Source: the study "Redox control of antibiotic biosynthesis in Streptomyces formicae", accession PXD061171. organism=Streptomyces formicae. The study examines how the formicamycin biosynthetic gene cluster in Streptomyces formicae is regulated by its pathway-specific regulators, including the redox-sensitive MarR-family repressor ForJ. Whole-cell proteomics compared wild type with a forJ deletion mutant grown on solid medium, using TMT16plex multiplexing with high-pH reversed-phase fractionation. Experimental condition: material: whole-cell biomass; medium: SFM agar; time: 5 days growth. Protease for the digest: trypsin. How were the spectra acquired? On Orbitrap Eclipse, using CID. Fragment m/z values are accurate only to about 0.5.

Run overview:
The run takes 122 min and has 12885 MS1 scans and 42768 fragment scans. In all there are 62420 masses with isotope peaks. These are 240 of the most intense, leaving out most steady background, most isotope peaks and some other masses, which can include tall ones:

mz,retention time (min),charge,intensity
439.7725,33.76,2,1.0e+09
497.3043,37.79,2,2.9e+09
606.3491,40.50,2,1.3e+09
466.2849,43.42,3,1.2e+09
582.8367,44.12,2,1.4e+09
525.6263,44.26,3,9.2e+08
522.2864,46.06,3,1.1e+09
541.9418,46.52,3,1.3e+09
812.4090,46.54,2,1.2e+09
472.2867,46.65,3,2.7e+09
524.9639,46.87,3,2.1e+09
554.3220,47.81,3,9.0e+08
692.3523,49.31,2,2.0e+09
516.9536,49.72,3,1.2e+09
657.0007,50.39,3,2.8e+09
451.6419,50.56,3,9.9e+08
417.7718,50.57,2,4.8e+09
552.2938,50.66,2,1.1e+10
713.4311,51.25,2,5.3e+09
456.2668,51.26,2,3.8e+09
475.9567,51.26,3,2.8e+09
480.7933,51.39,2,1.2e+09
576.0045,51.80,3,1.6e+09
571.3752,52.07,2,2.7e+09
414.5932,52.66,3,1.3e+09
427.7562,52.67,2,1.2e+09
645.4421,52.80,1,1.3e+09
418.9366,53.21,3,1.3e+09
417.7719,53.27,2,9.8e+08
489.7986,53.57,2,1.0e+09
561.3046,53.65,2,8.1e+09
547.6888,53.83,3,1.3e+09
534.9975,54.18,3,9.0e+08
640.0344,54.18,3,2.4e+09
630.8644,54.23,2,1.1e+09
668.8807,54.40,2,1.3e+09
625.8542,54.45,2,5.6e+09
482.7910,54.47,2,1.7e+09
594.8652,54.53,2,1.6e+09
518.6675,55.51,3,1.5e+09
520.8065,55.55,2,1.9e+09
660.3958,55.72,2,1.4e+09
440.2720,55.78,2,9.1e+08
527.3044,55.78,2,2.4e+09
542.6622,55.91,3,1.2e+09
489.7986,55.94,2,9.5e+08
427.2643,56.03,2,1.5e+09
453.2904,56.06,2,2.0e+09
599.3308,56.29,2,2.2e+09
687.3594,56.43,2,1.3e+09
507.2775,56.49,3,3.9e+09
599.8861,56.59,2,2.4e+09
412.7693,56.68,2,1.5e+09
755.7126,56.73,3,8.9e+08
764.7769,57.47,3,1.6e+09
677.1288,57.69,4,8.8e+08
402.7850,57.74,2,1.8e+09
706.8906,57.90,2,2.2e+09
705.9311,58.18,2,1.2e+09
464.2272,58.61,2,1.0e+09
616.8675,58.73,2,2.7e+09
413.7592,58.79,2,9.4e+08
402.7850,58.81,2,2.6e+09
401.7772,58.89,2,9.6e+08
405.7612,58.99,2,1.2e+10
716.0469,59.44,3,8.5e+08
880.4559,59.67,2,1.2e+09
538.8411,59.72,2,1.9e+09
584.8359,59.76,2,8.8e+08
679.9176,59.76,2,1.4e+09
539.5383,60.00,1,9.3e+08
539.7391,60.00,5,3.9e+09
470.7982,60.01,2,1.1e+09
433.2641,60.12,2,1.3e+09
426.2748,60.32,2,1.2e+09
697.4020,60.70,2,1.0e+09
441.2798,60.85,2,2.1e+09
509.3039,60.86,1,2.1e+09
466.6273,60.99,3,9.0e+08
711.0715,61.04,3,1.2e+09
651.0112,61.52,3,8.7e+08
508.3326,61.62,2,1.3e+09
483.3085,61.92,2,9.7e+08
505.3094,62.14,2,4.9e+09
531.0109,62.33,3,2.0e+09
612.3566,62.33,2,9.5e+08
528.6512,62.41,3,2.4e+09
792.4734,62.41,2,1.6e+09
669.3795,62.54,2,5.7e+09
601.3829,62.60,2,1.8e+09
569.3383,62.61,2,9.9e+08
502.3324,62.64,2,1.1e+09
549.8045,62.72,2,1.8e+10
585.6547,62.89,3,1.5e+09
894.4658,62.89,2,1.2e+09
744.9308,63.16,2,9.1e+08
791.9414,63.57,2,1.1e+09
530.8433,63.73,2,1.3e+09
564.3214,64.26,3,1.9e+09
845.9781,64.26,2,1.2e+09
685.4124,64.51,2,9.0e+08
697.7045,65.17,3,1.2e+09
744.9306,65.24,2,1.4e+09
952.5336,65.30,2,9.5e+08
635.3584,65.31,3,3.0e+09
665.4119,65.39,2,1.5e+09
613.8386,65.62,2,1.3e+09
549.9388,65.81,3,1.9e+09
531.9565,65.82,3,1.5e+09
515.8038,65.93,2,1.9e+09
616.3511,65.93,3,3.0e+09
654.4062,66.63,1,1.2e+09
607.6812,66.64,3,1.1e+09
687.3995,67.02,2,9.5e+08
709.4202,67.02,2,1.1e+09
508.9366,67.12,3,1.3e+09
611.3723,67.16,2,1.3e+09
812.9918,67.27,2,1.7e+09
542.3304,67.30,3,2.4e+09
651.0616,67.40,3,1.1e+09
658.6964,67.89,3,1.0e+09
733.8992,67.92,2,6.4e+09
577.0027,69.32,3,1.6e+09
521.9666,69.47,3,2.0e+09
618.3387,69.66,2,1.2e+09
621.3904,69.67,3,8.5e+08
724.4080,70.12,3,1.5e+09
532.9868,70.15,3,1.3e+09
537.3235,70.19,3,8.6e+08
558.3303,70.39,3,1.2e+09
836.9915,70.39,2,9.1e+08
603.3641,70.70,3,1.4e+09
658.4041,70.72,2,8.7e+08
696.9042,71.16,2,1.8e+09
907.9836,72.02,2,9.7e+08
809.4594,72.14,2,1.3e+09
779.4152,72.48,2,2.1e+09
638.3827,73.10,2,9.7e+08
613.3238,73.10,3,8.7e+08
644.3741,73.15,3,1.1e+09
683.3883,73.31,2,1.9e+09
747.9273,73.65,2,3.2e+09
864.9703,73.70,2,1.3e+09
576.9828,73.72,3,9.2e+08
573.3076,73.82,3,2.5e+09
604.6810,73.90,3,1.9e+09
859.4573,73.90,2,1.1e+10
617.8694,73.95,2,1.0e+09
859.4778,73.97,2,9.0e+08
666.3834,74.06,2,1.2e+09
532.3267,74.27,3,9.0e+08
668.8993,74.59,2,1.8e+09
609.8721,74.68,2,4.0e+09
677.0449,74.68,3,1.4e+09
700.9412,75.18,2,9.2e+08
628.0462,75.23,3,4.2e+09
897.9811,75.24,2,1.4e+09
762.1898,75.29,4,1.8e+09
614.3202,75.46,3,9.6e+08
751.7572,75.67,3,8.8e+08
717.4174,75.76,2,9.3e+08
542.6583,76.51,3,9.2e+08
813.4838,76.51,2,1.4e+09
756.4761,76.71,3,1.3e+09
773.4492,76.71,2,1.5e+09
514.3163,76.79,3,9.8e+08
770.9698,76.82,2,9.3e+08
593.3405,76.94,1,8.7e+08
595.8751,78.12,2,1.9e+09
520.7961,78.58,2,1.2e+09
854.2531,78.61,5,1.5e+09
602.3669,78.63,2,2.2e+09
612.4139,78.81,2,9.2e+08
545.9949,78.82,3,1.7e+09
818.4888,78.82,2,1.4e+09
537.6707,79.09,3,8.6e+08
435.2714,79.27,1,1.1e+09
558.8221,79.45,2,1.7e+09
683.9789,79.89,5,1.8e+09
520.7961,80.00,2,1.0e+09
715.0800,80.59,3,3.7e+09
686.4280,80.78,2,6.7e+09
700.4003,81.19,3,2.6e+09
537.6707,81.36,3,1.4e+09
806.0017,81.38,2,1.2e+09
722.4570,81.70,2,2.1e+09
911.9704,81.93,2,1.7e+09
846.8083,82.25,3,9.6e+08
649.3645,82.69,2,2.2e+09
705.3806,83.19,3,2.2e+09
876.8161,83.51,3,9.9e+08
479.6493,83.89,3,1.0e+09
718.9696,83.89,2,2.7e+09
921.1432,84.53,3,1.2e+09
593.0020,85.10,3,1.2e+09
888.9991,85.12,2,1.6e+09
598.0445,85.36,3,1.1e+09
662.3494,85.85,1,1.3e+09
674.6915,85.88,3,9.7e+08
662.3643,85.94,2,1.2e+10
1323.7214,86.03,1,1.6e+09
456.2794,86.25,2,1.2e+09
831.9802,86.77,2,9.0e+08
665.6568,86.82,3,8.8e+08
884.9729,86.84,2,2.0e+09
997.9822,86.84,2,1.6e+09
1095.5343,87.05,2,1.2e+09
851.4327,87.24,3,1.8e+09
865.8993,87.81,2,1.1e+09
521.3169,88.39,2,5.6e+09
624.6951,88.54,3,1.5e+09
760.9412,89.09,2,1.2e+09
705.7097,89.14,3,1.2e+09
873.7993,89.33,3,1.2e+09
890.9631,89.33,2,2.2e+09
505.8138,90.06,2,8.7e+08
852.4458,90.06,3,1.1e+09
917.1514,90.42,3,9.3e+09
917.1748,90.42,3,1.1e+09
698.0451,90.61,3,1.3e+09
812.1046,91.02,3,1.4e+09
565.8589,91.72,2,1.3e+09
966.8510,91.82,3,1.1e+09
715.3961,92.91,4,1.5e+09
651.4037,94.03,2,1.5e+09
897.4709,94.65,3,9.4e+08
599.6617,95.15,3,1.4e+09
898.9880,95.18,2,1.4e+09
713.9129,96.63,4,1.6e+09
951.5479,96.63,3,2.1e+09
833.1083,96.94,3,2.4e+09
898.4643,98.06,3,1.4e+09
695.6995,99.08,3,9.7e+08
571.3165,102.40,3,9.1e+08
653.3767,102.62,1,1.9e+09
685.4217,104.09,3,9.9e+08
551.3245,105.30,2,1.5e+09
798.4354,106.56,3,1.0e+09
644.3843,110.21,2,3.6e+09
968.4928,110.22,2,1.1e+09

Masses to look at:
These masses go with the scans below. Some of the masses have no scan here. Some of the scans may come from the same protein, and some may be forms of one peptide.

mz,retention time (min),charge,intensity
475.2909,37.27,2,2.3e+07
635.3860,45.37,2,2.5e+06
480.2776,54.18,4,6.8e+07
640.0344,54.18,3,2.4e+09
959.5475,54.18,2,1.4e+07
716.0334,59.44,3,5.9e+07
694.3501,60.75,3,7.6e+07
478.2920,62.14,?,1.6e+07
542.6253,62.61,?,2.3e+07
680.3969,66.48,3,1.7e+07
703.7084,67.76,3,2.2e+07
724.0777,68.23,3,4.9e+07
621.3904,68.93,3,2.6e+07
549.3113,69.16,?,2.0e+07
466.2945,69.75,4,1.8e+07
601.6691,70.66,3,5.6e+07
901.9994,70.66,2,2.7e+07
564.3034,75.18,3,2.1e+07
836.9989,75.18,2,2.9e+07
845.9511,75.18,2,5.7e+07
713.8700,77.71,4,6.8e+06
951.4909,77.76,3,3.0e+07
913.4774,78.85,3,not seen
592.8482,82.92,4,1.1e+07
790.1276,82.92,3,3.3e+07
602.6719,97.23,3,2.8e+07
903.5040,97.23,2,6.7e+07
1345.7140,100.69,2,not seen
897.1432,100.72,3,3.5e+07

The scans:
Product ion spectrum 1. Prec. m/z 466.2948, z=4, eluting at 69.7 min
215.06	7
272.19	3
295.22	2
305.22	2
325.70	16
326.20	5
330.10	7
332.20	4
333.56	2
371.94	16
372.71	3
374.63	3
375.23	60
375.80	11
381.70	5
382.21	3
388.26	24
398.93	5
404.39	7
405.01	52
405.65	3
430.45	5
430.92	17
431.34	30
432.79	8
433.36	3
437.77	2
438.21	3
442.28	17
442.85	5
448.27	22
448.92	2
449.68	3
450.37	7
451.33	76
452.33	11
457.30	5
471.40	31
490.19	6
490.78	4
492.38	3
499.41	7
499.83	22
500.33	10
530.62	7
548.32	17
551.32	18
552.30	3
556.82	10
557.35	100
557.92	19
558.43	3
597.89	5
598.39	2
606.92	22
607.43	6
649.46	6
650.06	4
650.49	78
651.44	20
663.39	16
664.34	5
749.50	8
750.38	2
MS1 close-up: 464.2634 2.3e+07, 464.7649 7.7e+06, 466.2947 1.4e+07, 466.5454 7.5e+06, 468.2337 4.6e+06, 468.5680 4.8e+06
Possible peptides:
#1 (tmtpro)-VFVVDDK(tmtpro)K(tmtpro) - very strong, 99%
Assigned peaks:
| m/z | ion |
|---|---|
| 451.33 | y1 |
| 442.28 | y2^2+ |
| 499.83 | y3^2+ |
| 557.35 | y4^2+ |
| 371.94 | y4^3+ |
| 606.92 | y5^2+ |
| 405.01 | y5^3+ |
| 404.39 | b1 |
| 551.32 | b2 |
| 650.49 | b3 |
| 749.50 | b4 |
| 375.23 | b4^2+ |
| 548.32 | y4-H2O^2+ |
| 452.33 | y1 iso1 |
| 552.30 | b2 iso1 |
| 651.44 | b3 iso1 |
| 750.38 | b4 iso1 |

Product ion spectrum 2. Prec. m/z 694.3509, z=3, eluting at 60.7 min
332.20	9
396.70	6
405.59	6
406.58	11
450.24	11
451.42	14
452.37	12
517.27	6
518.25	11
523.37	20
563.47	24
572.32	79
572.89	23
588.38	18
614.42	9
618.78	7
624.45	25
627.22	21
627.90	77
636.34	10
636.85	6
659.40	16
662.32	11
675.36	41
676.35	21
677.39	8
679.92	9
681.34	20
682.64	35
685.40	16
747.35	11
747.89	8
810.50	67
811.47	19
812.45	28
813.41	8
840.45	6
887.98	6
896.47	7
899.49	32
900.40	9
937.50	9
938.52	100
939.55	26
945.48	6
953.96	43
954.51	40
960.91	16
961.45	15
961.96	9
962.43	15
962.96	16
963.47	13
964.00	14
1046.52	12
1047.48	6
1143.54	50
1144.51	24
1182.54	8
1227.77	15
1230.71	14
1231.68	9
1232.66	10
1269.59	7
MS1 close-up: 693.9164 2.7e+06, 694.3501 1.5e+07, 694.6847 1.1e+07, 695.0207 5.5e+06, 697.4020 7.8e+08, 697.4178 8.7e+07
Possible peptides:
#1 (tmtpro)-FATGEQPFSHSANIDR - very strong, 99%
Assigned peaks:
| m/z | ion |
|---|---|
| 517.27 | y4 |
| 588.38 | y5 |
| 675.36 | y6 |
| 812.45 | y7 |
| 899.49 | y8 |
| 450.24 | y8^2+ |
| 1046.52 | y9 |
| 1143.54 | y10 |
| 572.32 | y10^2+ |
| 636.34 | y11^2+ |
| 523.37 | b2 |
| 624.45 | b3 |
| 681.34 | b4 |
| 810.50 | b5 |
| 938.52 | b6 |
| 1182.54 | b8 |
| 1269.59 | b9 |
| 747.35 | b11^2+ |
| 896.47 | b14^2+ |
| 953.96 | b15^2+ |
| 563.47 | y10-H2O^2+ |
| 676.35 | y6 iso1 |
| 811.47 | b5 iso1 |
| 813.41 | y7 iso1 |
| 900.40 | y8 iso1 |
| 939.55 | b6 iso1 |
| 1047.48 | y9 iso1 |
| 1144.51 | y10 iso1 |

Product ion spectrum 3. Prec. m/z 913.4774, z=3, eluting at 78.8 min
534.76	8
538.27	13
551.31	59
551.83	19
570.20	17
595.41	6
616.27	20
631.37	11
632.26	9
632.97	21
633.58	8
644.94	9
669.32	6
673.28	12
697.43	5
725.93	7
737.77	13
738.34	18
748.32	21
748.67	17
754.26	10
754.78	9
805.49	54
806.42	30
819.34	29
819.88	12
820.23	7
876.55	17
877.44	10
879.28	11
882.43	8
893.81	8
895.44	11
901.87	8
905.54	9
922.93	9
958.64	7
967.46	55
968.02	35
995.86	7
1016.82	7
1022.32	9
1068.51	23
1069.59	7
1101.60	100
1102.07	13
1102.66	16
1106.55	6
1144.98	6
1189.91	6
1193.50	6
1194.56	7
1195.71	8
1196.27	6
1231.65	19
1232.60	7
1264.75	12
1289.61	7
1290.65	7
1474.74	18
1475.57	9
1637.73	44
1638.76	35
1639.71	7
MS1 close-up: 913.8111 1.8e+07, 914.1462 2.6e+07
Possible peptides:
#1 (tmtpro)-SDADLVYYGGEYPQAGPLSK(tmtpro) - very strong, 99%
Assigned peaks:
| m/z | ion |
|---|---|
| 538.27 | y2 |
| 805.49 | y5 |
| 876.55 | y6 |
| 1101.60 | y8 |
| 551.31 | y8^2+ |
| 1264.75 | y9 |
| 632.97 | y9^2+ |
| 697.43 | y10^2+ |
| 725.93 | y11^2+ |
| 754.26 | y12^2+ |
| 905.54 | b6 |
| 1068.51 | b7 |
| 534.76 | b7^2+ |
| 1231.65 | b8 |
| 616.27 | b8^2+ |
| 644.94 | b9^2+ |
| 673.28 | b10^2+ |
| 1474.74 | b11 |
| 738.34 | b11^2+ |
| 1637.73 | b12 |
| 819.34 | b12^2+ |
| 995.86 | b16^2+ |
| 922.93 | b14-H2O^2+ |
| 967.46 | b15^2+ or y15^2+ |
| 877.44 | y6 iso1 |
| 1069.59 | b7 iso1 |
| 1232.60 | b8 iso1 |
| 1475.57 | b11 iso1 |
| 1638.76 | b12 iso1 |

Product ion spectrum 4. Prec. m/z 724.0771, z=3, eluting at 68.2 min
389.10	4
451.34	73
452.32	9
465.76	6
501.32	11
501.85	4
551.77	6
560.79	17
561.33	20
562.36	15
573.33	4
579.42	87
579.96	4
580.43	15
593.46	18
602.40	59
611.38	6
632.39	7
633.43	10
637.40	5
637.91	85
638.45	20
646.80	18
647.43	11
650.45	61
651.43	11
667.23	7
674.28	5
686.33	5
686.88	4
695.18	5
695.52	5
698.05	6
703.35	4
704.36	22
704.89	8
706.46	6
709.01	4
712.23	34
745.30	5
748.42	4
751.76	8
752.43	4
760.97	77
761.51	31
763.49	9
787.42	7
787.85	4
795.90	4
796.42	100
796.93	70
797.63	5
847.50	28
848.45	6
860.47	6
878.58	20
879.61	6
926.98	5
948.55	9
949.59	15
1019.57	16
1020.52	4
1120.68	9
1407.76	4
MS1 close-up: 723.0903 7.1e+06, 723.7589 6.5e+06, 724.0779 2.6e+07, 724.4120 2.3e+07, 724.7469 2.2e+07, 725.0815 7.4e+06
Possible peptides:
#1 (tmtpro)-GADVTVTATTADLAQK(tmtpro) - very strong, 99%
Assigned peaks:
| m/z | ion |
|---|---|
| 451.34 | y1 |
| 579.42 | y2 |
| 650.45 | y3 |
| 763.49 | y4 |
| 878.58 | y5 |
| 949.59 | y6 |
| 712.23 | y11^2+ |
| 647.43 | b4 |
| 748.42 | b5 |
| 847.50 | b6 |
| 948.55 | b7 |
| 1019.57 | b8 |
| 1120.68 | b9 |
| 560.79 | b9^2+ |
| 611.38 | b10^2+ |
| 646.80 | b11^2+ |
| 1407.76 | b12 |
| 704.36 | b12^2+ |
| 760.97 | b13^2+ |
| 796.42 | b14^2+ |
| 632.39 | y3-H2O |
| 633.43 | y3-NH3 |
| 501.32 | b8-H2O^2+ |
| 602.40 | b10-H2O^2+ |
| 637.91 | b11-H2O^2+ |
| 695.52 | b12-H2O^2+ |
| 787.42 | b14-H2O^2+ |
| 452.32 | y1 iso1 |
| 651.43 | y3 iso1 |
| 848.45 | b6 iso1 |
| 879.61 | y5 iso1 |
| 1020.52 | b8 iso1 |

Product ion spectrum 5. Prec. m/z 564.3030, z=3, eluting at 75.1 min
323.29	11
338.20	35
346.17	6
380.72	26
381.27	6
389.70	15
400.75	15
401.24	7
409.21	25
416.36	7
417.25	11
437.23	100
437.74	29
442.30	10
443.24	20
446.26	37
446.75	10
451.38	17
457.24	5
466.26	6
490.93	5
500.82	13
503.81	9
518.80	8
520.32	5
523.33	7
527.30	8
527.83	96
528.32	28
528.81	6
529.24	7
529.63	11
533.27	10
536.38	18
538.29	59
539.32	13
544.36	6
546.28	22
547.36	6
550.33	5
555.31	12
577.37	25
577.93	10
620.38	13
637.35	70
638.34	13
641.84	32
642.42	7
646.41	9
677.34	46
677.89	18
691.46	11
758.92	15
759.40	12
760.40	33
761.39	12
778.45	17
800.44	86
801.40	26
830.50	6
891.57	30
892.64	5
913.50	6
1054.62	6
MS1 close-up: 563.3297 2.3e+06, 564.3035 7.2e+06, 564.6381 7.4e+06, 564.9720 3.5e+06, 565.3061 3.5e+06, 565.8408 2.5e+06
Possible peptides:
#1 (tmtpro)-ESVASLYVEAYR - very strong, 99%
Assigned peaks:
| m/z | ion |
|---|---|
| 338.20 | y2 |
| 409.21 | y3 |
| 538.29 | y4 |
| 637.35 | y5 |
| 800.44 | y6 |
| 400.75 | y6^2+ |
| 913.50 | y7 |
| 457.24 | y7^2+ |
| 500.82 | y8^2+ |
| 536.38 | y9^2+ |
| 620.38 | b3 |
| 691.46 | b4 |
| 778.45 | b5 |
| 891.57 | b6 |
| 446.26 | b6^2+ |
| 1054.62 | b7 |
| 527.83 | b7^2+ |
| 641.84 | b9^2+ |
| 677.34 | b10^2+ |
| 758.92 | b11^2+ |
| 520.32 | y4-H2O |
| 760.40 | b5-H2O |
| 437.23 | b6-H2O^2+ |
| 518.80 | b7-H2O^2+ |
| 539.32 | y4 iso1 |
| 638.34 | y5 iso1 |
| 761.39 | b5-H2O iso1 |
| 801.40 | y6 iso1 |
| 892.64 | b6 iso1 |

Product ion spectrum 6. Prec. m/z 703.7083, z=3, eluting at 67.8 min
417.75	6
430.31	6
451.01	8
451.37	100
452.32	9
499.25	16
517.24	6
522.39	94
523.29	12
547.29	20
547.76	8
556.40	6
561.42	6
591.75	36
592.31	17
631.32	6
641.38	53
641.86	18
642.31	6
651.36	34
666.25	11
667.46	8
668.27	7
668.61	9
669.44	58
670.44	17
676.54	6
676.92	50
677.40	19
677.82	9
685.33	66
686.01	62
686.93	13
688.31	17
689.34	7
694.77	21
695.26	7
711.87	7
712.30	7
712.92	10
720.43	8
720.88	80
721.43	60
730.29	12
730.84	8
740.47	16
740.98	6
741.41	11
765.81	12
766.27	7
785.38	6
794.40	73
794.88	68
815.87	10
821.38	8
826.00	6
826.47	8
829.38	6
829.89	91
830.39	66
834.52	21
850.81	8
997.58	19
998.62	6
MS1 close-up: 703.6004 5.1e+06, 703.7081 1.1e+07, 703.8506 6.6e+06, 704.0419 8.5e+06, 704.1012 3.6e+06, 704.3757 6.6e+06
Possible peptides:
#1 (tmtpro)-SSGNALYDQEAFAK(tmtpro) - very strong, 99%
Assigned peaks:
| m/z | ion |
|---|---|
| 451.37 | y1 |
| 522.39 | y2 |
| 669.44 | y3 |
| 740.47 | y4 |
| 694.77 | y9^2+ |
| 730.29 | y10^2+ |
| 815.87 | y12^2+ |
| 721.43 | b5 |
| 834.52 | b6 |
| 685.33 | b10^2+ |
| 720.88 | b11^2+ |
| 794.40 | b12^2+ |
| 829.89 | b13^2+ |
| 651.36 | y3-H2O |
| 711.87 | b11-H2O^2+ |
| 785.38 | b12-H2O^2+ |
| 499.25 | b7^2+ or y6^2+ |
| 997.58 | y6 or b7 |
| 452.32 | y1 iso1 |
| 523.29 | y2 iso1 |
| 670.44 | y3 iso1 |

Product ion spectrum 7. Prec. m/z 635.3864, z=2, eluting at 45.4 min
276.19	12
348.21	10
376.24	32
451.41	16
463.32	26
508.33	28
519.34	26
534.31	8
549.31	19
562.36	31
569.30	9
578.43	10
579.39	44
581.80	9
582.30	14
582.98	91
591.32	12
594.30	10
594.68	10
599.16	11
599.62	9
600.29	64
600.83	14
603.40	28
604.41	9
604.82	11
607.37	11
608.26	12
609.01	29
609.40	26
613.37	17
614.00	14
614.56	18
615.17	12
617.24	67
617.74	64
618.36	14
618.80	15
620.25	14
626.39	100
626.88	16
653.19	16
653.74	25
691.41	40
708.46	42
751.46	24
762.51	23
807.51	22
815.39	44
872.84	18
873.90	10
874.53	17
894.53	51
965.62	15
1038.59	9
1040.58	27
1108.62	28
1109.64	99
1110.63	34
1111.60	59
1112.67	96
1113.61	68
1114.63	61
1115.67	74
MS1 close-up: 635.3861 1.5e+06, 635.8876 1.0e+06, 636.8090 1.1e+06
Possible peptides:
#1 (tmtpro)-ASVEAGK(tmtpro) - very strong, 99%
Assigned peaks:
| m/z | ion |
|---|---|
| 451.41 | y1 |
| 508.33 | y2 |
| 579.39 | y3 |
| 708.46 | y4 |
| 807.51 | y5 |
| 894.53 | y6 |
| 376.24 | b1 |
| 463.32 | b2 |
| 562.36 | b3 |
| 691.41 | b4 |
| 762.51 | b5 |
| 348.21 | a1 |
| 534.31 | a3 |
| 626.39 | precursor-H2O^2+ |

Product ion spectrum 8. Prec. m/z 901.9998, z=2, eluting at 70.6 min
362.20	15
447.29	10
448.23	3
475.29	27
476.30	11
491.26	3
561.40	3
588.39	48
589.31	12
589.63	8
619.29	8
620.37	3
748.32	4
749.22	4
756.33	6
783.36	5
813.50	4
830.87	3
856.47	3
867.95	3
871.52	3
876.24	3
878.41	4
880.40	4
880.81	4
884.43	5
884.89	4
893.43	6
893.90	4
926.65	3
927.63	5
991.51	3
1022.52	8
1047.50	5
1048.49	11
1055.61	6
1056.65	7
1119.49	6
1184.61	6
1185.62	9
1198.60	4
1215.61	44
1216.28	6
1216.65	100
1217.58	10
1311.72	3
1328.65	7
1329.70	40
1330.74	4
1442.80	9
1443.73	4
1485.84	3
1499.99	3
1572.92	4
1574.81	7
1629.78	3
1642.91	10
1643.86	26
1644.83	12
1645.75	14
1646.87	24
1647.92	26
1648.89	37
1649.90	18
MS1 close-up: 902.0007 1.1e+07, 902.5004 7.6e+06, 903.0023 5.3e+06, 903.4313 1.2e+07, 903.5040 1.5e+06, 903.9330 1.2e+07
Possible peptides:
#1 (tmtpro)-GILPAGIEEQTASGR - very strong, 99%
Assigned peaks:
| m/z | ion |
|---|---|
| 491.26 | y5 |
| 619.29 | y6 |
| 748.32 | y7 |
| 1047.50 | y10 |
| 1215.61 | y12 |
| 1328.65 | y13 |
| 362.20 | b1 |
| 475.29 | b2 |
| 588.39 | b3 |
| 756.33 | b5 |
| 813.50 | b6 |
| 926.65 | b7 |
| 1055.61 | b8 |
| 1184.61 | b9 |
| 1198.60 | y12-NH3 |
| 1311.72 | y13-NH3 |
| 447.29 | a2 |
| 476.30 | b2 iso1 |
| 589.31 | b3 iso1 |
| 620.37 | y6 iso1 |

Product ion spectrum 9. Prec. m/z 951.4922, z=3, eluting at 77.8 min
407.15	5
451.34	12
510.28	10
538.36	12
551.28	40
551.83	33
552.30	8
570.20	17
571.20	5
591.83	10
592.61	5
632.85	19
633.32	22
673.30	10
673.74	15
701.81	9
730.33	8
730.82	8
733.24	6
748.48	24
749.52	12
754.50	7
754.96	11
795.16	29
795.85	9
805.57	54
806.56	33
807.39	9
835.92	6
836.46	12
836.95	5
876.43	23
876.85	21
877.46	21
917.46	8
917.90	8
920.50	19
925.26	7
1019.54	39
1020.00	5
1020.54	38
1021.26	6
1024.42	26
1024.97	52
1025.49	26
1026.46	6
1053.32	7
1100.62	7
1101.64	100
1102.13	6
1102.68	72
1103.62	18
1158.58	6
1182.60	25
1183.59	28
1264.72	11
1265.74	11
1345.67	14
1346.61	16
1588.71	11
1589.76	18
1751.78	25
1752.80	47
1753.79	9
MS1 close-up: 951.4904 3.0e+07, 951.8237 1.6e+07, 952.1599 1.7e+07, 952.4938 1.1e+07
Against scan 3, the neutral mass is about 114.04 Da heavier. Shared peaks include that scan's y2, y5, y8, y8^2+, y9, y9^2+ and y12^2+. Shifted by that mass, divided by the ion's charge: that scan's b6 to 1019.54 (b7 here), b7 to 1182.60 (b8 here), b7^2+ to 591.83 (b8^2+ here), b8 to 1345.67 (b9 here), b8^2+ to 673.30 (b9^2+ here).
Possible peptides:
#1 (tmtpro)-NSDADLVYYGGEYPQAGPLSK(tmtpro) - very strong, 99%
Assigned peaks:
| m/z | ion |
|---|---|
| 451.34 | y1 |
| 538.36 | y2 |
| 748.48 | y4 |
| 805.57 | y5 |
| 1101.64 | y8 |
| 551.28 | y8^2+ |
| 1264.72 | y9 |
| 632.85 | y9^2+ |
| 754.50 | y12^2+ |
| 835.92 | y13^2+ |
| 917.46 | y14^2+ |
| 920.50 | b6 |
| 1019.54 | b7 |
| 510.28 | b7^2+ |
| 1182.60 | b8 |
| 591.83 | b8^2+ |
| 1345.67 | b9 |
| 673.30 | b9^2+ |
| 701.81 | b10^2+ |
| 730.33 | b11^2+ |
| 1588.71 | b12 |
| 795.16 | b12^2+ |
| 1751.78 | b13 |
| 876.85 | b13^2+ |
| 925.26 | b14^2+ |
| 1024.97 | b16^2+ |
| 1053.32 | b17^2+ |
| 749.52 | y4 iso1 |
| 806.56 | y5 iso1 |

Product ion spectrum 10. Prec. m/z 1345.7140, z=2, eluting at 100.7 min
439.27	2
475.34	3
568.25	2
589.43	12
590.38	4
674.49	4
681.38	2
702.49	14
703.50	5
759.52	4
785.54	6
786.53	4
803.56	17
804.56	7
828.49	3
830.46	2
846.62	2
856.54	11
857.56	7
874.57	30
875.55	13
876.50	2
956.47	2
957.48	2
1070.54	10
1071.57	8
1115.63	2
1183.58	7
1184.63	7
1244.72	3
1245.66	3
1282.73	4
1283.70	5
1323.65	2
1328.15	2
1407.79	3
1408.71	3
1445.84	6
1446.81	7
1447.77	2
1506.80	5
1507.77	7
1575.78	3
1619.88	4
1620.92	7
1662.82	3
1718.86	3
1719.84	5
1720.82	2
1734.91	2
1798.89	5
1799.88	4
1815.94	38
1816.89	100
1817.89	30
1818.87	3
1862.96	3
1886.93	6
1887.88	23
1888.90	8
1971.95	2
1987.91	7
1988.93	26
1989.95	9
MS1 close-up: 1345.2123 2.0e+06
Possible peptides:
#1 (tmtpro)-GLNITAPGSEYVIN(deam)QFIETYR - strong, 85%
Assigned peaks:
| m/z | ion |
|---|---|
| 439.27 | y3 |
| 568.25 | y4 |
| 681.38 | y5 |
| 828.49 | y6 |
| 956.47 | y7 |
| 1071.57 | y8 |
| 1184.63 | y9 |
| 1283.70 | y10 |
| 1446.81 | y11 |
| 1575.78 | y12 |
| 1662.82 | y13 |
| 1719.84 | y14 |
| 1816.89 | y15 |
| 1887.88 | y16 |
| 1988.93 | y17 |
| 475.34 | b2 |
| 589.43 | b3 |
| 702.49 | b4 |
| 803.56 | b5 |
| 874.57 | b6 |
| 1115.63 | b9 |
| 1244.72 | b10 |
| 1407.79 | b11 |
| 1506.80 | b12 |
| 1619.88 | b13 |
| 1734.91 | b14 |
| 1862.96 | b15 |
| 1798.89 | y15-H2O |
| 1971.95 | y17-NH3 |
| 785.54 | b5-H2O |
| 856.54 | b6-H2O |
| 674.49 | a4 |
| 846.62 | a6 |
| 590.38 | b3 iso1 |
| 703.50 | b4 iso1 |
| 804.56 | b5 iso1 |
| 875.55 | b6 iso1 |
| 1408.71 | b11 iso1 |
| 1447.77 | y11 iso1 |
| 1720.82 | y14 iso1 |
| 1817.89 | y15 iso1 |
| 1888.90 | y16 iso1 |
| 1989.95 | y17 iso1 |

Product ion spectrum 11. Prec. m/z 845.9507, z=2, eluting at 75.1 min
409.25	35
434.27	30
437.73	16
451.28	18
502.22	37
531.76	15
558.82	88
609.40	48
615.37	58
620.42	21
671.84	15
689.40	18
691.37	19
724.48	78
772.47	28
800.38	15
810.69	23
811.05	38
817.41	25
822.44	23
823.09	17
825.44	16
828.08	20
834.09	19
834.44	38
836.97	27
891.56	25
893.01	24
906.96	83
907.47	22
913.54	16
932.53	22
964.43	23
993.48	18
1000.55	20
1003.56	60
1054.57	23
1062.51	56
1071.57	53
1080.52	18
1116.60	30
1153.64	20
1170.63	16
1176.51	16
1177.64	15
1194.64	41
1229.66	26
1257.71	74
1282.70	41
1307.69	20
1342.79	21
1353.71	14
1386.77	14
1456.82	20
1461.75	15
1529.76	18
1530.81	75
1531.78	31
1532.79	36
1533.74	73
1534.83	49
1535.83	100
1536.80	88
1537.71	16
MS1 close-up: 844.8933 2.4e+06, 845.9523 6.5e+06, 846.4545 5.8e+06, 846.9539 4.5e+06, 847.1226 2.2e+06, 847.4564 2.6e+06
The same neutral mass as scan 5, in a different charge state and at about the same time. Recurring here: that scan's b3, b4, b6, b7, y3, y6 and y7.
Possible peptides:
#1 (tmtpro)-ESVASLYVEAYR - very strong, 99%
Assigned peaks:
| m/z | ion |
|---|---|
| 409.25 | y3 |
| 800.38 | y6 |
| 913.54 | y7 |
| 1000.55 | y8 |
| 1071.57 | y9 |
| 1170.63 | y10 |
| 1257.71 | y11 |
| 434.27 | b1 |
| 620.42 | b3 |
| 691.37 | b4 |
| 891.56 | b6 |
| 1054.57 | b7 |
| 1153.64 | b8 |
| 1282.70 | b9 |
| 1353.71 | b10 |
| 836.97 | precursor-H2O^2+ |

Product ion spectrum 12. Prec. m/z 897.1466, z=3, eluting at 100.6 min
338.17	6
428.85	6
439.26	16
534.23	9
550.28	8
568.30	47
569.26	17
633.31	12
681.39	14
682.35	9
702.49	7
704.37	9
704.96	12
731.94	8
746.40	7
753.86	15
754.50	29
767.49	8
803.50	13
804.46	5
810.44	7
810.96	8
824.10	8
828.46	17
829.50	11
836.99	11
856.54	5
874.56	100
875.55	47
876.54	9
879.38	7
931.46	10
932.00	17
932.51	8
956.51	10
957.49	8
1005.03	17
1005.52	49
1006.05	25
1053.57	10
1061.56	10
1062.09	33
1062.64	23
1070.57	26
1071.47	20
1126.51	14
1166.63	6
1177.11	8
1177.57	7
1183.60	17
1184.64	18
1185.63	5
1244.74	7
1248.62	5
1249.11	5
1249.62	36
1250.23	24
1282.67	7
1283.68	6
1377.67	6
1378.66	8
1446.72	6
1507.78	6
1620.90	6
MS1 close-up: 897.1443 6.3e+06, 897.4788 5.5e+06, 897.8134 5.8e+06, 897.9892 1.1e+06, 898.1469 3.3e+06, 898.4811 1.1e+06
Relative to scan 10, the neutral mass is about 1.00 Da lighter. The peaks in common include scan 10's b5, b6, b10, y3, y4, y5, y6 and y7.
Possible peptides:
#1 (tmtpro)-GLNITAPGSEYVINQFIETYR - very strong, 99%
Assigned peaks:
| m/z | ion |
|---|---|
| 338.17 | y2 |
| 439.26 | y3 |
| 568.30 | y4 |
| 681.39 | y5 |
| 828.46 | y6 |
| 956.51 | y7 |
| 1070.57 | y8 |
| 1183.60 | y9 |
| 1282.67 | y10 |
| 702.49 | b4 |
| 803.50 | b5 |
| 874.56 | b6 |
| 1244.74 | b10 |
| 704.37 | b11^2+ |
| 753.86 | b12^2+ |
| 932.00 | b15^2+ |
| 1005.52 | b16^2+ |
| 1061.56 | b17^2+ |
| 1126.51 | b18^2+ |
| 1177.11 | b19^2+ |
| 550.28 | y4-H2O |
| 1053.57 | y8-NH3 |
| 1166.63 | y9-NH3 |
| 856.54 | b6-H2O |
| 1249.11 | b20-H2O^2+ |
| 633.31 | y10-NH3^2+ or y10-H2O^2+ |
| 569.26 | y4 iso1 |
| 804.46 | b5 iso1 |
| 829.50 | y6 iso1 |
| 875.55 | b6 iso1 |
| 957.49 | y7 iso1 |
| 1071.47 | y8 iso1 |
| 1283.68 | y10 iso1 |

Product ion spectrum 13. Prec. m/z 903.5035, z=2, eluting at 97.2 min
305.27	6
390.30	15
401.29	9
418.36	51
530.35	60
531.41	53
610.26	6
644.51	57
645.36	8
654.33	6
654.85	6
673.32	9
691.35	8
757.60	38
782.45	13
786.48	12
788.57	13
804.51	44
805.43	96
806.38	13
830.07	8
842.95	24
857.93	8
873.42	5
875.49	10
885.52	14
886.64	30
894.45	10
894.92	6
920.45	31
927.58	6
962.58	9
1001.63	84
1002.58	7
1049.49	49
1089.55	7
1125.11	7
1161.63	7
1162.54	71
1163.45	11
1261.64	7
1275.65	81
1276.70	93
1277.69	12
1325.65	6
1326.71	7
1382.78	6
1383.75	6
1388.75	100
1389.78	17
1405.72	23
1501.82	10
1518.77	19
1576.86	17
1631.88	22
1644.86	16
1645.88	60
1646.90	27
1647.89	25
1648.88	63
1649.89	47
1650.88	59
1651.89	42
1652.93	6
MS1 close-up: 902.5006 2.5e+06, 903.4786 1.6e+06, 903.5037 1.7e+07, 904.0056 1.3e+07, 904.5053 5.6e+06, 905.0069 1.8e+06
Possible peptides:
#1 (tmtpro)-LLLLEDC(cam)DELIR - very strong, 99%
Assigned peaks:
| m/z | ion |
|---|---|
| 401.29 | y3 |
| 530.35 | y4 |
| 645.36 | y5 |
| 805.43 | y6 |
| 920.45 | y7 |
| 1049.49 | y8 |
| 1162.54 | y9 |
| 1275.65 | y10 |
| 1388.75 | y11 |
| 418.36 | b1 |
| 644.51 | b3 |
| 757.60 | b4 |
| 886.64 | b5 |
| 1001.63 | b6 |
| 1161.63 | b7 |
| 1276.70 | b8 |
| 1405.72 | b9 |
| 1518.77 | b10 |
| 1631.88 | b11 |
| 1501.82 | b10-NH3 |
| 390.30 | a1 |
| 894.45 | precursor-H2O^2+ |
| 806.38 | y6 iso1 |
| 1002.58 | b6 iso1 |
| 1163.45 | y9 iso1 |
| 1277.69 | b8 iso1 |
| 1389.78 | y11 iso1 |

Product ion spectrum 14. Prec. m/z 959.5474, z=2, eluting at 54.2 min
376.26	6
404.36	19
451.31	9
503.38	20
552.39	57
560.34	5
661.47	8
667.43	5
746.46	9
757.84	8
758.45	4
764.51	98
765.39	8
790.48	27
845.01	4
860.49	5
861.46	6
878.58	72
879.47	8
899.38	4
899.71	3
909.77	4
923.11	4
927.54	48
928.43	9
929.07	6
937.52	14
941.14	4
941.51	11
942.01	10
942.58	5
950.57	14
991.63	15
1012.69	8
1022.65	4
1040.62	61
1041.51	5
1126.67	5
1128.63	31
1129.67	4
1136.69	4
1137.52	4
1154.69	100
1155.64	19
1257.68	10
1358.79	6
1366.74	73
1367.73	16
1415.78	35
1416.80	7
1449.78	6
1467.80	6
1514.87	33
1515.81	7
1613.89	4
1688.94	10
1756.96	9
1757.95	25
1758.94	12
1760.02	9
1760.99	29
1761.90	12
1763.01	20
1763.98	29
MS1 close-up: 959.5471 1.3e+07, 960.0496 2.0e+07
Possible peptides:
#1 (tmtpro)-VVGTEHINPDTK(tmtpro) - very strong, 99%
Assigned peaks:
| m/z | ion |
|---|---|
| 451.31 | y1 |
| 552.39 | y2 |
| 667.43 | y3 |
| 764.51 | y4 |
| 878.58 | y5 |
| 991.63 | y6 |
| 1128.63 | y7 |
| 1257.68 | y8 |
| 1358.79 | y9 |
| 1415.78 | y10 |
| 1514.87 | y11 |
| 757.84 | y11^2+ |
| 404.36 | b1 |
| 503.38 | b2 |
| 560.34 | b3 |
| 661.47 | b4 |
| 790.48 | b5 |
| 927.54 | b6 |
| 1040.62 | b7 |
| 1154.69 | b8 |
| 1366.74 | b10 |
| 1467.80 | b11 |
| 746.46 | y4-H2O |
| 860.49 | y5-H2O |
| 861.46 | y5-NH3 |
| 1022.65 | b7-H2O |
| 1136.69 | b8-H2O |
| 1449.78 | b11-H2O |
| 376.26 | a1 |
| 1012.69 | a7 |
| 1126.67 | a8 |
| 950.57 | precursor-H2O^2+ |
| 765.39 | y4 iso1 |
| 879.47 | y5 iso1 |
| 928.43 | b6 iso1 |
| 1041.51 | b7 iso1 |
| 1129.67 | y7 iso1 |
| 1155.64 | b8 iso1 |
| 1367.73 | b10 iso1 |
| 1416.80 | y10 iso1 |
| 1515.81 | y11 iso1 |

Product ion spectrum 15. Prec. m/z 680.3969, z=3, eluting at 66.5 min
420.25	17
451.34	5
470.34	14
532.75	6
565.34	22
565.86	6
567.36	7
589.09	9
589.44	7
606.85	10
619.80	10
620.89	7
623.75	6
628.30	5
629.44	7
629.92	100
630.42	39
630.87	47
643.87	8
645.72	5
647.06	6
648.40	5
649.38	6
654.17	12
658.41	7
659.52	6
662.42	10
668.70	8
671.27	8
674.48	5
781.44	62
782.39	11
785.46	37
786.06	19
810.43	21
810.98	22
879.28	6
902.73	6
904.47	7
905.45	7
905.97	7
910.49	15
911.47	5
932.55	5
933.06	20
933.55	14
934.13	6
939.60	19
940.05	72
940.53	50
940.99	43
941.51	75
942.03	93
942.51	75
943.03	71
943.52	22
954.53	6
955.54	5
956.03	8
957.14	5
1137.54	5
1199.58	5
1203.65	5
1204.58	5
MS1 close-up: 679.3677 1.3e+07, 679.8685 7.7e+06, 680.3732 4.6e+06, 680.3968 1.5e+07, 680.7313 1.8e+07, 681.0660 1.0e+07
Possible peptides:
#1 (tmtpro)-DFVDEQVK(tmtpro)PVVR - very strong, 99%
Assigned peaks:
| m/z | ion |
|---|---|
| 470.34 | y4 |
| 902.73 | y5 |
| 565.34 | y7^2+ |
| 629.92 | y8^2+ |
| 810.98 | y11^2+ |
| 420.25 | b1 |
| 567.36 | b2 |
| 781.44 | b4 |
| 910.49 | b5 |
| 1137.54 | b7 |
| 785.46 | b8^2+ |
| 933.06 | b11^2+ |
| 648.40 | b3-H2O |
| 782.39 | b4 iso1 |
| 911.47 | b5 iso1 |

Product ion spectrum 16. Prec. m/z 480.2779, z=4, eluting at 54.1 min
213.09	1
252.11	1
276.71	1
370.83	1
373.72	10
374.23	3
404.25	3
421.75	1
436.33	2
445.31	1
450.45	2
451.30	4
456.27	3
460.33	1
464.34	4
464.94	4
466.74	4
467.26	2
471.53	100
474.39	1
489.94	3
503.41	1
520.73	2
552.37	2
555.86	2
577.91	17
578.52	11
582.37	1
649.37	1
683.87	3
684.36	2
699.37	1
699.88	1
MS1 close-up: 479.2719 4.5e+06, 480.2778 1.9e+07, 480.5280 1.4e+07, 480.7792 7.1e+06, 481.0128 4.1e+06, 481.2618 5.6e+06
Same neutral mass as scan 14, at another charge and at about the same time. Shared peaks include scan 14's b1, y1 and y2.
Possible peptides:
#1 (tmtpro)-VVGTEHINPDTK(tmtpro) - very strong, 99%
Assigned peaks:
| m/z | ion |
|---|---|
| 451.30 | y1 |
| 552.37 | y2 |
| 404.25 | b1 |
| 464.34 | b6^2+ |
| 577.91 | b8^2+ |
| 683.87 | b10^2+ |
| 373.72 | y4-H2O^2+ |

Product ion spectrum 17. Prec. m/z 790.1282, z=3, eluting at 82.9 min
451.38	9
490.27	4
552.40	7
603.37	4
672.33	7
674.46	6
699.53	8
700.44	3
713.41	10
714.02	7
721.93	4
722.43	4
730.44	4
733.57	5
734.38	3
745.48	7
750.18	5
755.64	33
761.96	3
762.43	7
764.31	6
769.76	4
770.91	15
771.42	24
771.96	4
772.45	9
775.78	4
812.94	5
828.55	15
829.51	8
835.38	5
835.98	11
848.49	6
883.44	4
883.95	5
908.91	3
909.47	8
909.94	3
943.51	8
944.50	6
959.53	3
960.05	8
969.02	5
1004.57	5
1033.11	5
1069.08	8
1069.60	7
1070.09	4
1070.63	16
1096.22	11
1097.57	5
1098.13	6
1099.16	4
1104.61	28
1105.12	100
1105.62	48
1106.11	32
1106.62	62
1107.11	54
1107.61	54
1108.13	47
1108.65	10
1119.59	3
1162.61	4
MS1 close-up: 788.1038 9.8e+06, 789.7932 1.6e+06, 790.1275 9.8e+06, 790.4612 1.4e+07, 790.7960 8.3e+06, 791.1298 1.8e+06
Possible peptides:
#1 (tmtpro)-GAGLAATFK(tmtpro)DEFTK(tmtpro) - strong, 90%
Assigned peaks:
| m/z | ion |
|---|---|
| 451.38 | y1 |
| 552.40 | y2 |
| 699.53 | y3 |
| 828.55 | y4 |
| 943.51 | y5 |
| 490.27 | b3 |
| 603.37 | b4 |
| 674.46 | b5 |
| 745.48 | b6 |
| 713.41 | b9^2+ |
| 771.42 | b10^2+ |
| 909.47 | b12^2+ |
| 700.44 | y3 iso1 |
| 829.51 | y4 iso1 |

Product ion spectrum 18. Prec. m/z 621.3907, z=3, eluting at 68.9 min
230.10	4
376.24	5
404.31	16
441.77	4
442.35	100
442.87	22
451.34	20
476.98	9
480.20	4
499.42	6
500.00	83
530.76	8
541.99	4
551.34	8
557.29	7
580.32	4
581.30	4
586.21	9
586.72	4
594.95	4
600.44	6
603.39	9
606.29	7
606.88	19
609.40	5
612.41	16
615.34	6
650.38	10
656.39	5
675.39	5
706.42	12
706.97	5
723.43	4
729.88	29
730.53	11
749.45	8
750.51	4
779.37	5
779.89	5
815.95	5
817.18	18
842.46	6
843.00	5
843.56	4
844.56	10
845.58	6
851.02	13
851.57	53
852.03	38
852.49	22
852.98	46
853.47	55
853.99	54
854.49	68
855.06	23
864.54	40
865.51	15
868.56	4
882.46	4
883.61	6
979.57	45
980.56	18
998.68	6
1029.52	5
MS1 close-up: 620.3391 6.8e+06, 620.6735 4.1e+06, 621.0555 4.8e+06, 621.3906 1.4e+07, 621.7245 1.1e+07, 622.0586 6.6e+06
The same neutral mass as scan 1, at another charge. The peaks in common include scan 1's b2, b3, b4, y1, y2^2+, y3^2+, y4^2+ and y5^2+.
Possible peptides:
#1 (tmtpro)-VFVVDDK(tmtpro)K(tmtpro) - very strong, 99%
Assigned peaks:
| m/z | ion |
|---|---|
| 451.34 | y1 |
| 883.61 | y2 |
| 442.35 | y2^2+ |
| 998.68 | y3 |
| 500.00 | y3^2+ |
| 557.29 | y4^2+ |
| 606.88 | y5^2+ |
| 656.39 | y6^2+ |
| 729.88 | y7^2+ |
| 404.31 | b1 |
| 551.34 | b2 |
| 650.38 | b3 |
| 749.45 | b4 |
| 864.54 | b5 |
| 979.57 | b6 |
| 706.42 | b7^2+ |
| 376.24 | a1 |
| 750.51 | b4 iso1 |
| 865.51 | b5 iso1 |
| 980.56 | b6 iso1 |

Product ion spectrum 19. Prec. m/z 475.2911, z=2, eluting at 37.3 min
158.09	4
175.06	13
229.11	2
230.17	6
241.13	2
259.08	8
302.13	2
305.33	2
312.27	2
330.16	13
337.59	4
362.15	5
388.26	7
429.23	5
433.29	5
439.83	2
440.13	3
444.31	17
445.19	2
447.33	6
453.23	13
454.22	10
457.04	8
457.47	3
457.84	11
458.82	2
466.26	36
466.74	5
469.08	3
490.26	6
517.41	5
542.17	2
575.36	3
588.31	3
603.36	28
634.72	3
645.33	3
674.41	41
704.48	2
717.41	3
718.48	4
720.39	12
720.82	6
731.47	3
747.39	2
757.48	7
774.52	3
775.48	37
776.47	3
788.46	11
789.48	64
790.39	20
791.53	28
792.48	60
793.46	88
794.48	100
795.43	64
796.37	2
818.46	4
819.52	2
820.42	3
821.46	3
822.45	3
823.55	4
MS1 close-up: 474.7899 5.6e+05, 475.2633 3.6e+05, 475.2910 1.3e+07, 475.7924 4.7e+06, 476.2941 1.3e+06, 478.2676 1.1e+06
Possible peptides:
#1 (tmtpro)-GAGIATR - very strong, 98%
Assigned peaks:
| m/z | ion |
|---|---|
| 175.06 | y1 |
| 588.31 | y6 |
| 362.15 | b1 |
| 433.29 | b2 |
| 490.26 | b3 |
| 603.36 | b4 |
| 674.41 | b5 |
| 775.48 | b6 |
| 158.09 | y1-NH3 |
| 330.16 | y3-NH3 |
| 757.48 | b6-H2O |
| 575.36 | a4 |
| 259.08 | y5^2+ or y2-NH3 |
| 466.26 | precursor-H2O^2+ |
| 776.47 | b6 iso1 |

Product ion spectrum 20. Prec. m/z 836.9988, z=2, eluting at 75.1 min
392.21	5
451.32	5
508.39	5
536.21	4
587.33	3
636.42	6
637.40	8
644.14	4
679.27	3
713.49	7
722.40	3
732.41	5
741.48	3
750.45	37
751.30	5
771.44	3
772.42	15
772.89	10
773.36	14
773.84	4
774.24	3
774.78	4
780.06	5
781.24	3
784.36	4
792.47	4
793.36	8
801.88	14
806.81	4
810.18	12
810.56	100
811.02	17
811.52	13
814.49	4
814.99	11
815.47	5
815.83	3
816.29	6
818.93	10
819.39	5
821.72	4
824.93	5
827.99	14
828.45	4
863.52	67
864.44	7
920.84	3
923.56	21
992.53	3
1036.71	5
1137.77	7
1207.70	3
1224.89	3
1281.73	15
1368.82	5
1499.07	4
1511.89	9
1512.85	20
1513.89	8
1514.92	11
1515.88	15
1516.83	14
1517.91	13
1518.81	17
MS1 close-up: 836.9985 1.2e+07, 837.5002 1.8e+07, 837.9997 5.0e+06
Possible peptides:
#1 (tmtpro)-SGSTLLPPGATVLR - very strong, 99%
Assigned peaks:
| m/z | ion |
|---|---|
| 713.49 | y7 |
| 810.56 | y8 |
| 923.56 | y9 |
| 1036.71 | y10 |
| 1137.77 | y11 |
| 1281.73 | y13 |
| 392.21 | b1 |
| 536.21 | b3 |
| 637.40 | b4 |
| 750.45 | b5 |
| 863.52 | b6 |
| 792.47 | y8-H2O |
| 1207.70 | y12-NH3 |
| 732.41 | b5-H2O |
| 1368.82 | b12-NH3 |
| 508.39 | a3 |
| 722.40 | a5 |
| 827.99 | precursor-H2O^2+ |
| 751.30 | b5 iso1 |
| 864.44 | b6 iso1 |

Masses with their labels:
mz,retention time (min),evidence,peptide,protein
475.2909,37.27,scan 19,(tmtpro)-GAGIATR,Putative integral membrane protein (A0A291QCX0)
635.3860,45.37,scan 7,(tmtpro)-ASVEAGK(tmtpro),Putative membrane protein (A0A291QB78)
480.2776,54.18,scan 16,(tmtpro)-VVGTEHINPDTK(tmtpro),"Branched-chain amino acid ABC transporter, amino acid-binding protein (A0A291Q5U5)"
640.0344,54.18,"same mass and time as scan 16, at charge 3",(tmtpro)-VVGTEHINPDTK(tmtpro),"Branched-chain amino acid ABC transporter, amino acid-binding protein (A0A291Q5U5)"
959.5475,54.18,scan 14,(tmtpro)-VVGTEHINPDTK(tmtpro),"Branched-chain amino acid ABC transporter, amino acid-binding protein (A0A291Q5U5)"
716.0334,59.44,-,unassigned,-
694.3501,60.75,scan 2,(tmtpro)-FATGEQPFSHSANIDR,Putative ATPase (A0A291Q4D4)
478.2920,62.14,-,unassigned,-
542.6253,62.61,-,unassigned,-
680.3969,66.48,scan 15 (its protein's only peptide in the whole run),(tmtpro)-DFVDEQVK(tmtpro)PVVR,Butyryl-CoA dehydrogenase (A0A291Q2Q9) (rests on one peptide)
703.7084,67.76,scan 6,(tmtpro)-SSGNALYDQEAFAK(tmtpro),Putative membrane protein (A0A291QB78)
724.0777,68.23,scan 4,(tmtpro)-GADVTVTATTADLAQK(tmtpro),Putative ATPase (A0A291Q4D4)
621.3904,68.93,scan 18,(tmtpro)-VFVVDDK(tmtpro)K(tmtpro),"Branched-chain amino acid ABC transporter, amino acid-binding protein (A0A291Q5U5)"
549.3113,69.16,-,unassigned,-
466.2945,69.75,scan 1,(tmtpro)-VFVVDDK(tmtpro)K(tmtpro),"Branched-chain amino acid ABC transporter, amino acid-binding protein (A0A291Q5U5)"
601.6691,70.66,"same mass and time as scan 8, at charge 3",(tmtpro)-GILPAGIEEQTASGR,Putative integral membrane protein (A0A291QCX0)
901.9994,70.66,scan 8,(tmtpro)-GILPAGIEEQTASGR,Putative integral membrane protein (A0A291QCX0)
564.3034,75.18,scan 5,(tmtpro)-ESVASLYVEAYR,Putative integral membrane protein (A0A291QCX0)
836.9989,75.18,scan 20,(tmtpro)-SGSTLLPPGATVLR,Putative ATPase (A0A291Q4D4)
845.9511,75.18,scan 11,(tmtpro)-ESVASLYVEAYR,Putative integral membrane protein (A0A291QCX0)
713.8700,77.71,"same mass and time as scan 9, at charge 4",(tmtpro)-NSDADLVYYGGEYPQAGPLSK(tmtpro),"Branched-chain amino acid ABC transporter, amino acid-binding protein (A0A291Q5U5)"
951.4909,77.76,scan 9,(tmtpro)-NSDADLVYYGGEYPQAGPLSK(tmtpro),"Branched-chain amino acid ABC transporter, amino acid-binding protein (A0A291Q5U5)"
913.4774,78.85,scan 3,(tmtpro)-SDADLVYYGGEYPQAGPLSK(tmtpro),"Branched-chain amino acid ABC transporter, amino acid-binding protein (A0A291Q5U5)"
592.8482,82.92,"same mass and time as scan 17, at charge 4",(tmtpro)-GAGLAATFK(tmtpro)DEFTK(tmtpro),"Branched-chain amino acid ABC transporter, amino acid-binding protein (A0A291Q5U5)"
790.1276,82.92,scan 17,(tmtpro)-GAGLAATFK(tmtpro)DEFTK(tmtpro),"Branched-chain amino acid ABC transporter, amino acid-binding protein (A0A291Q5U5)"
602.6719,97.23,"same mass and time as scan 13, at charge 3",(tmtpro)-LLLLEDC(cam)DELIR,Putative ATPase (A0A291Q4D4)
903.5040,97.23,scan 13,(tmtpro)-LLLLEDC(cam)DELIR,Putative ATPase (A0A291Q4D4)
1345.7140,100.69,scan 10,(tmtpro)-GLNITAPGSEYVIN(deam)QFIETYR,Long-chain-fatty-acid--CoA ligase (A0A291Q1D9)
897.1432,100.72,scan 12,(tmtpro)-GLNITAPGSEYVINQFIETYR,Long-chain-fatty-acid--CoA ligase (A0A291Q1D9)

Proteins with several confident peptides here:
- Scans 1, 3, 9, 14, 16, 17 and 18: 5 peptides of Branched-chain amino acid ABC transporter, amino acid-binding protein (KY5_1964, A0A291Q5U5). These scans cover residues 190-197, 200-213, 218-229 and 240-260 of its 418 residues.
- Scans 2, 4, 13 and 20: 4 peptides of Putative ATPase (KY5_1602, A0A291Q4D4). These scans cover residues 45-60, 63-76, 103-118 and 255-266 of its 376 residues.
- Scans 5, 8, 11 and 19: 3 peptides of Putative integral membrane protein (KY5_4295c, A0A291QCX0). These scans cover residues 19-30, 87-101 and 116-122 of its 177 residues.
- Scans 6 and 7: 2 peptides of Putative membrane protein (KY5_3706c, A0A291QB78). These scans cover residues 136-142 and 221-234 of its 242 residues.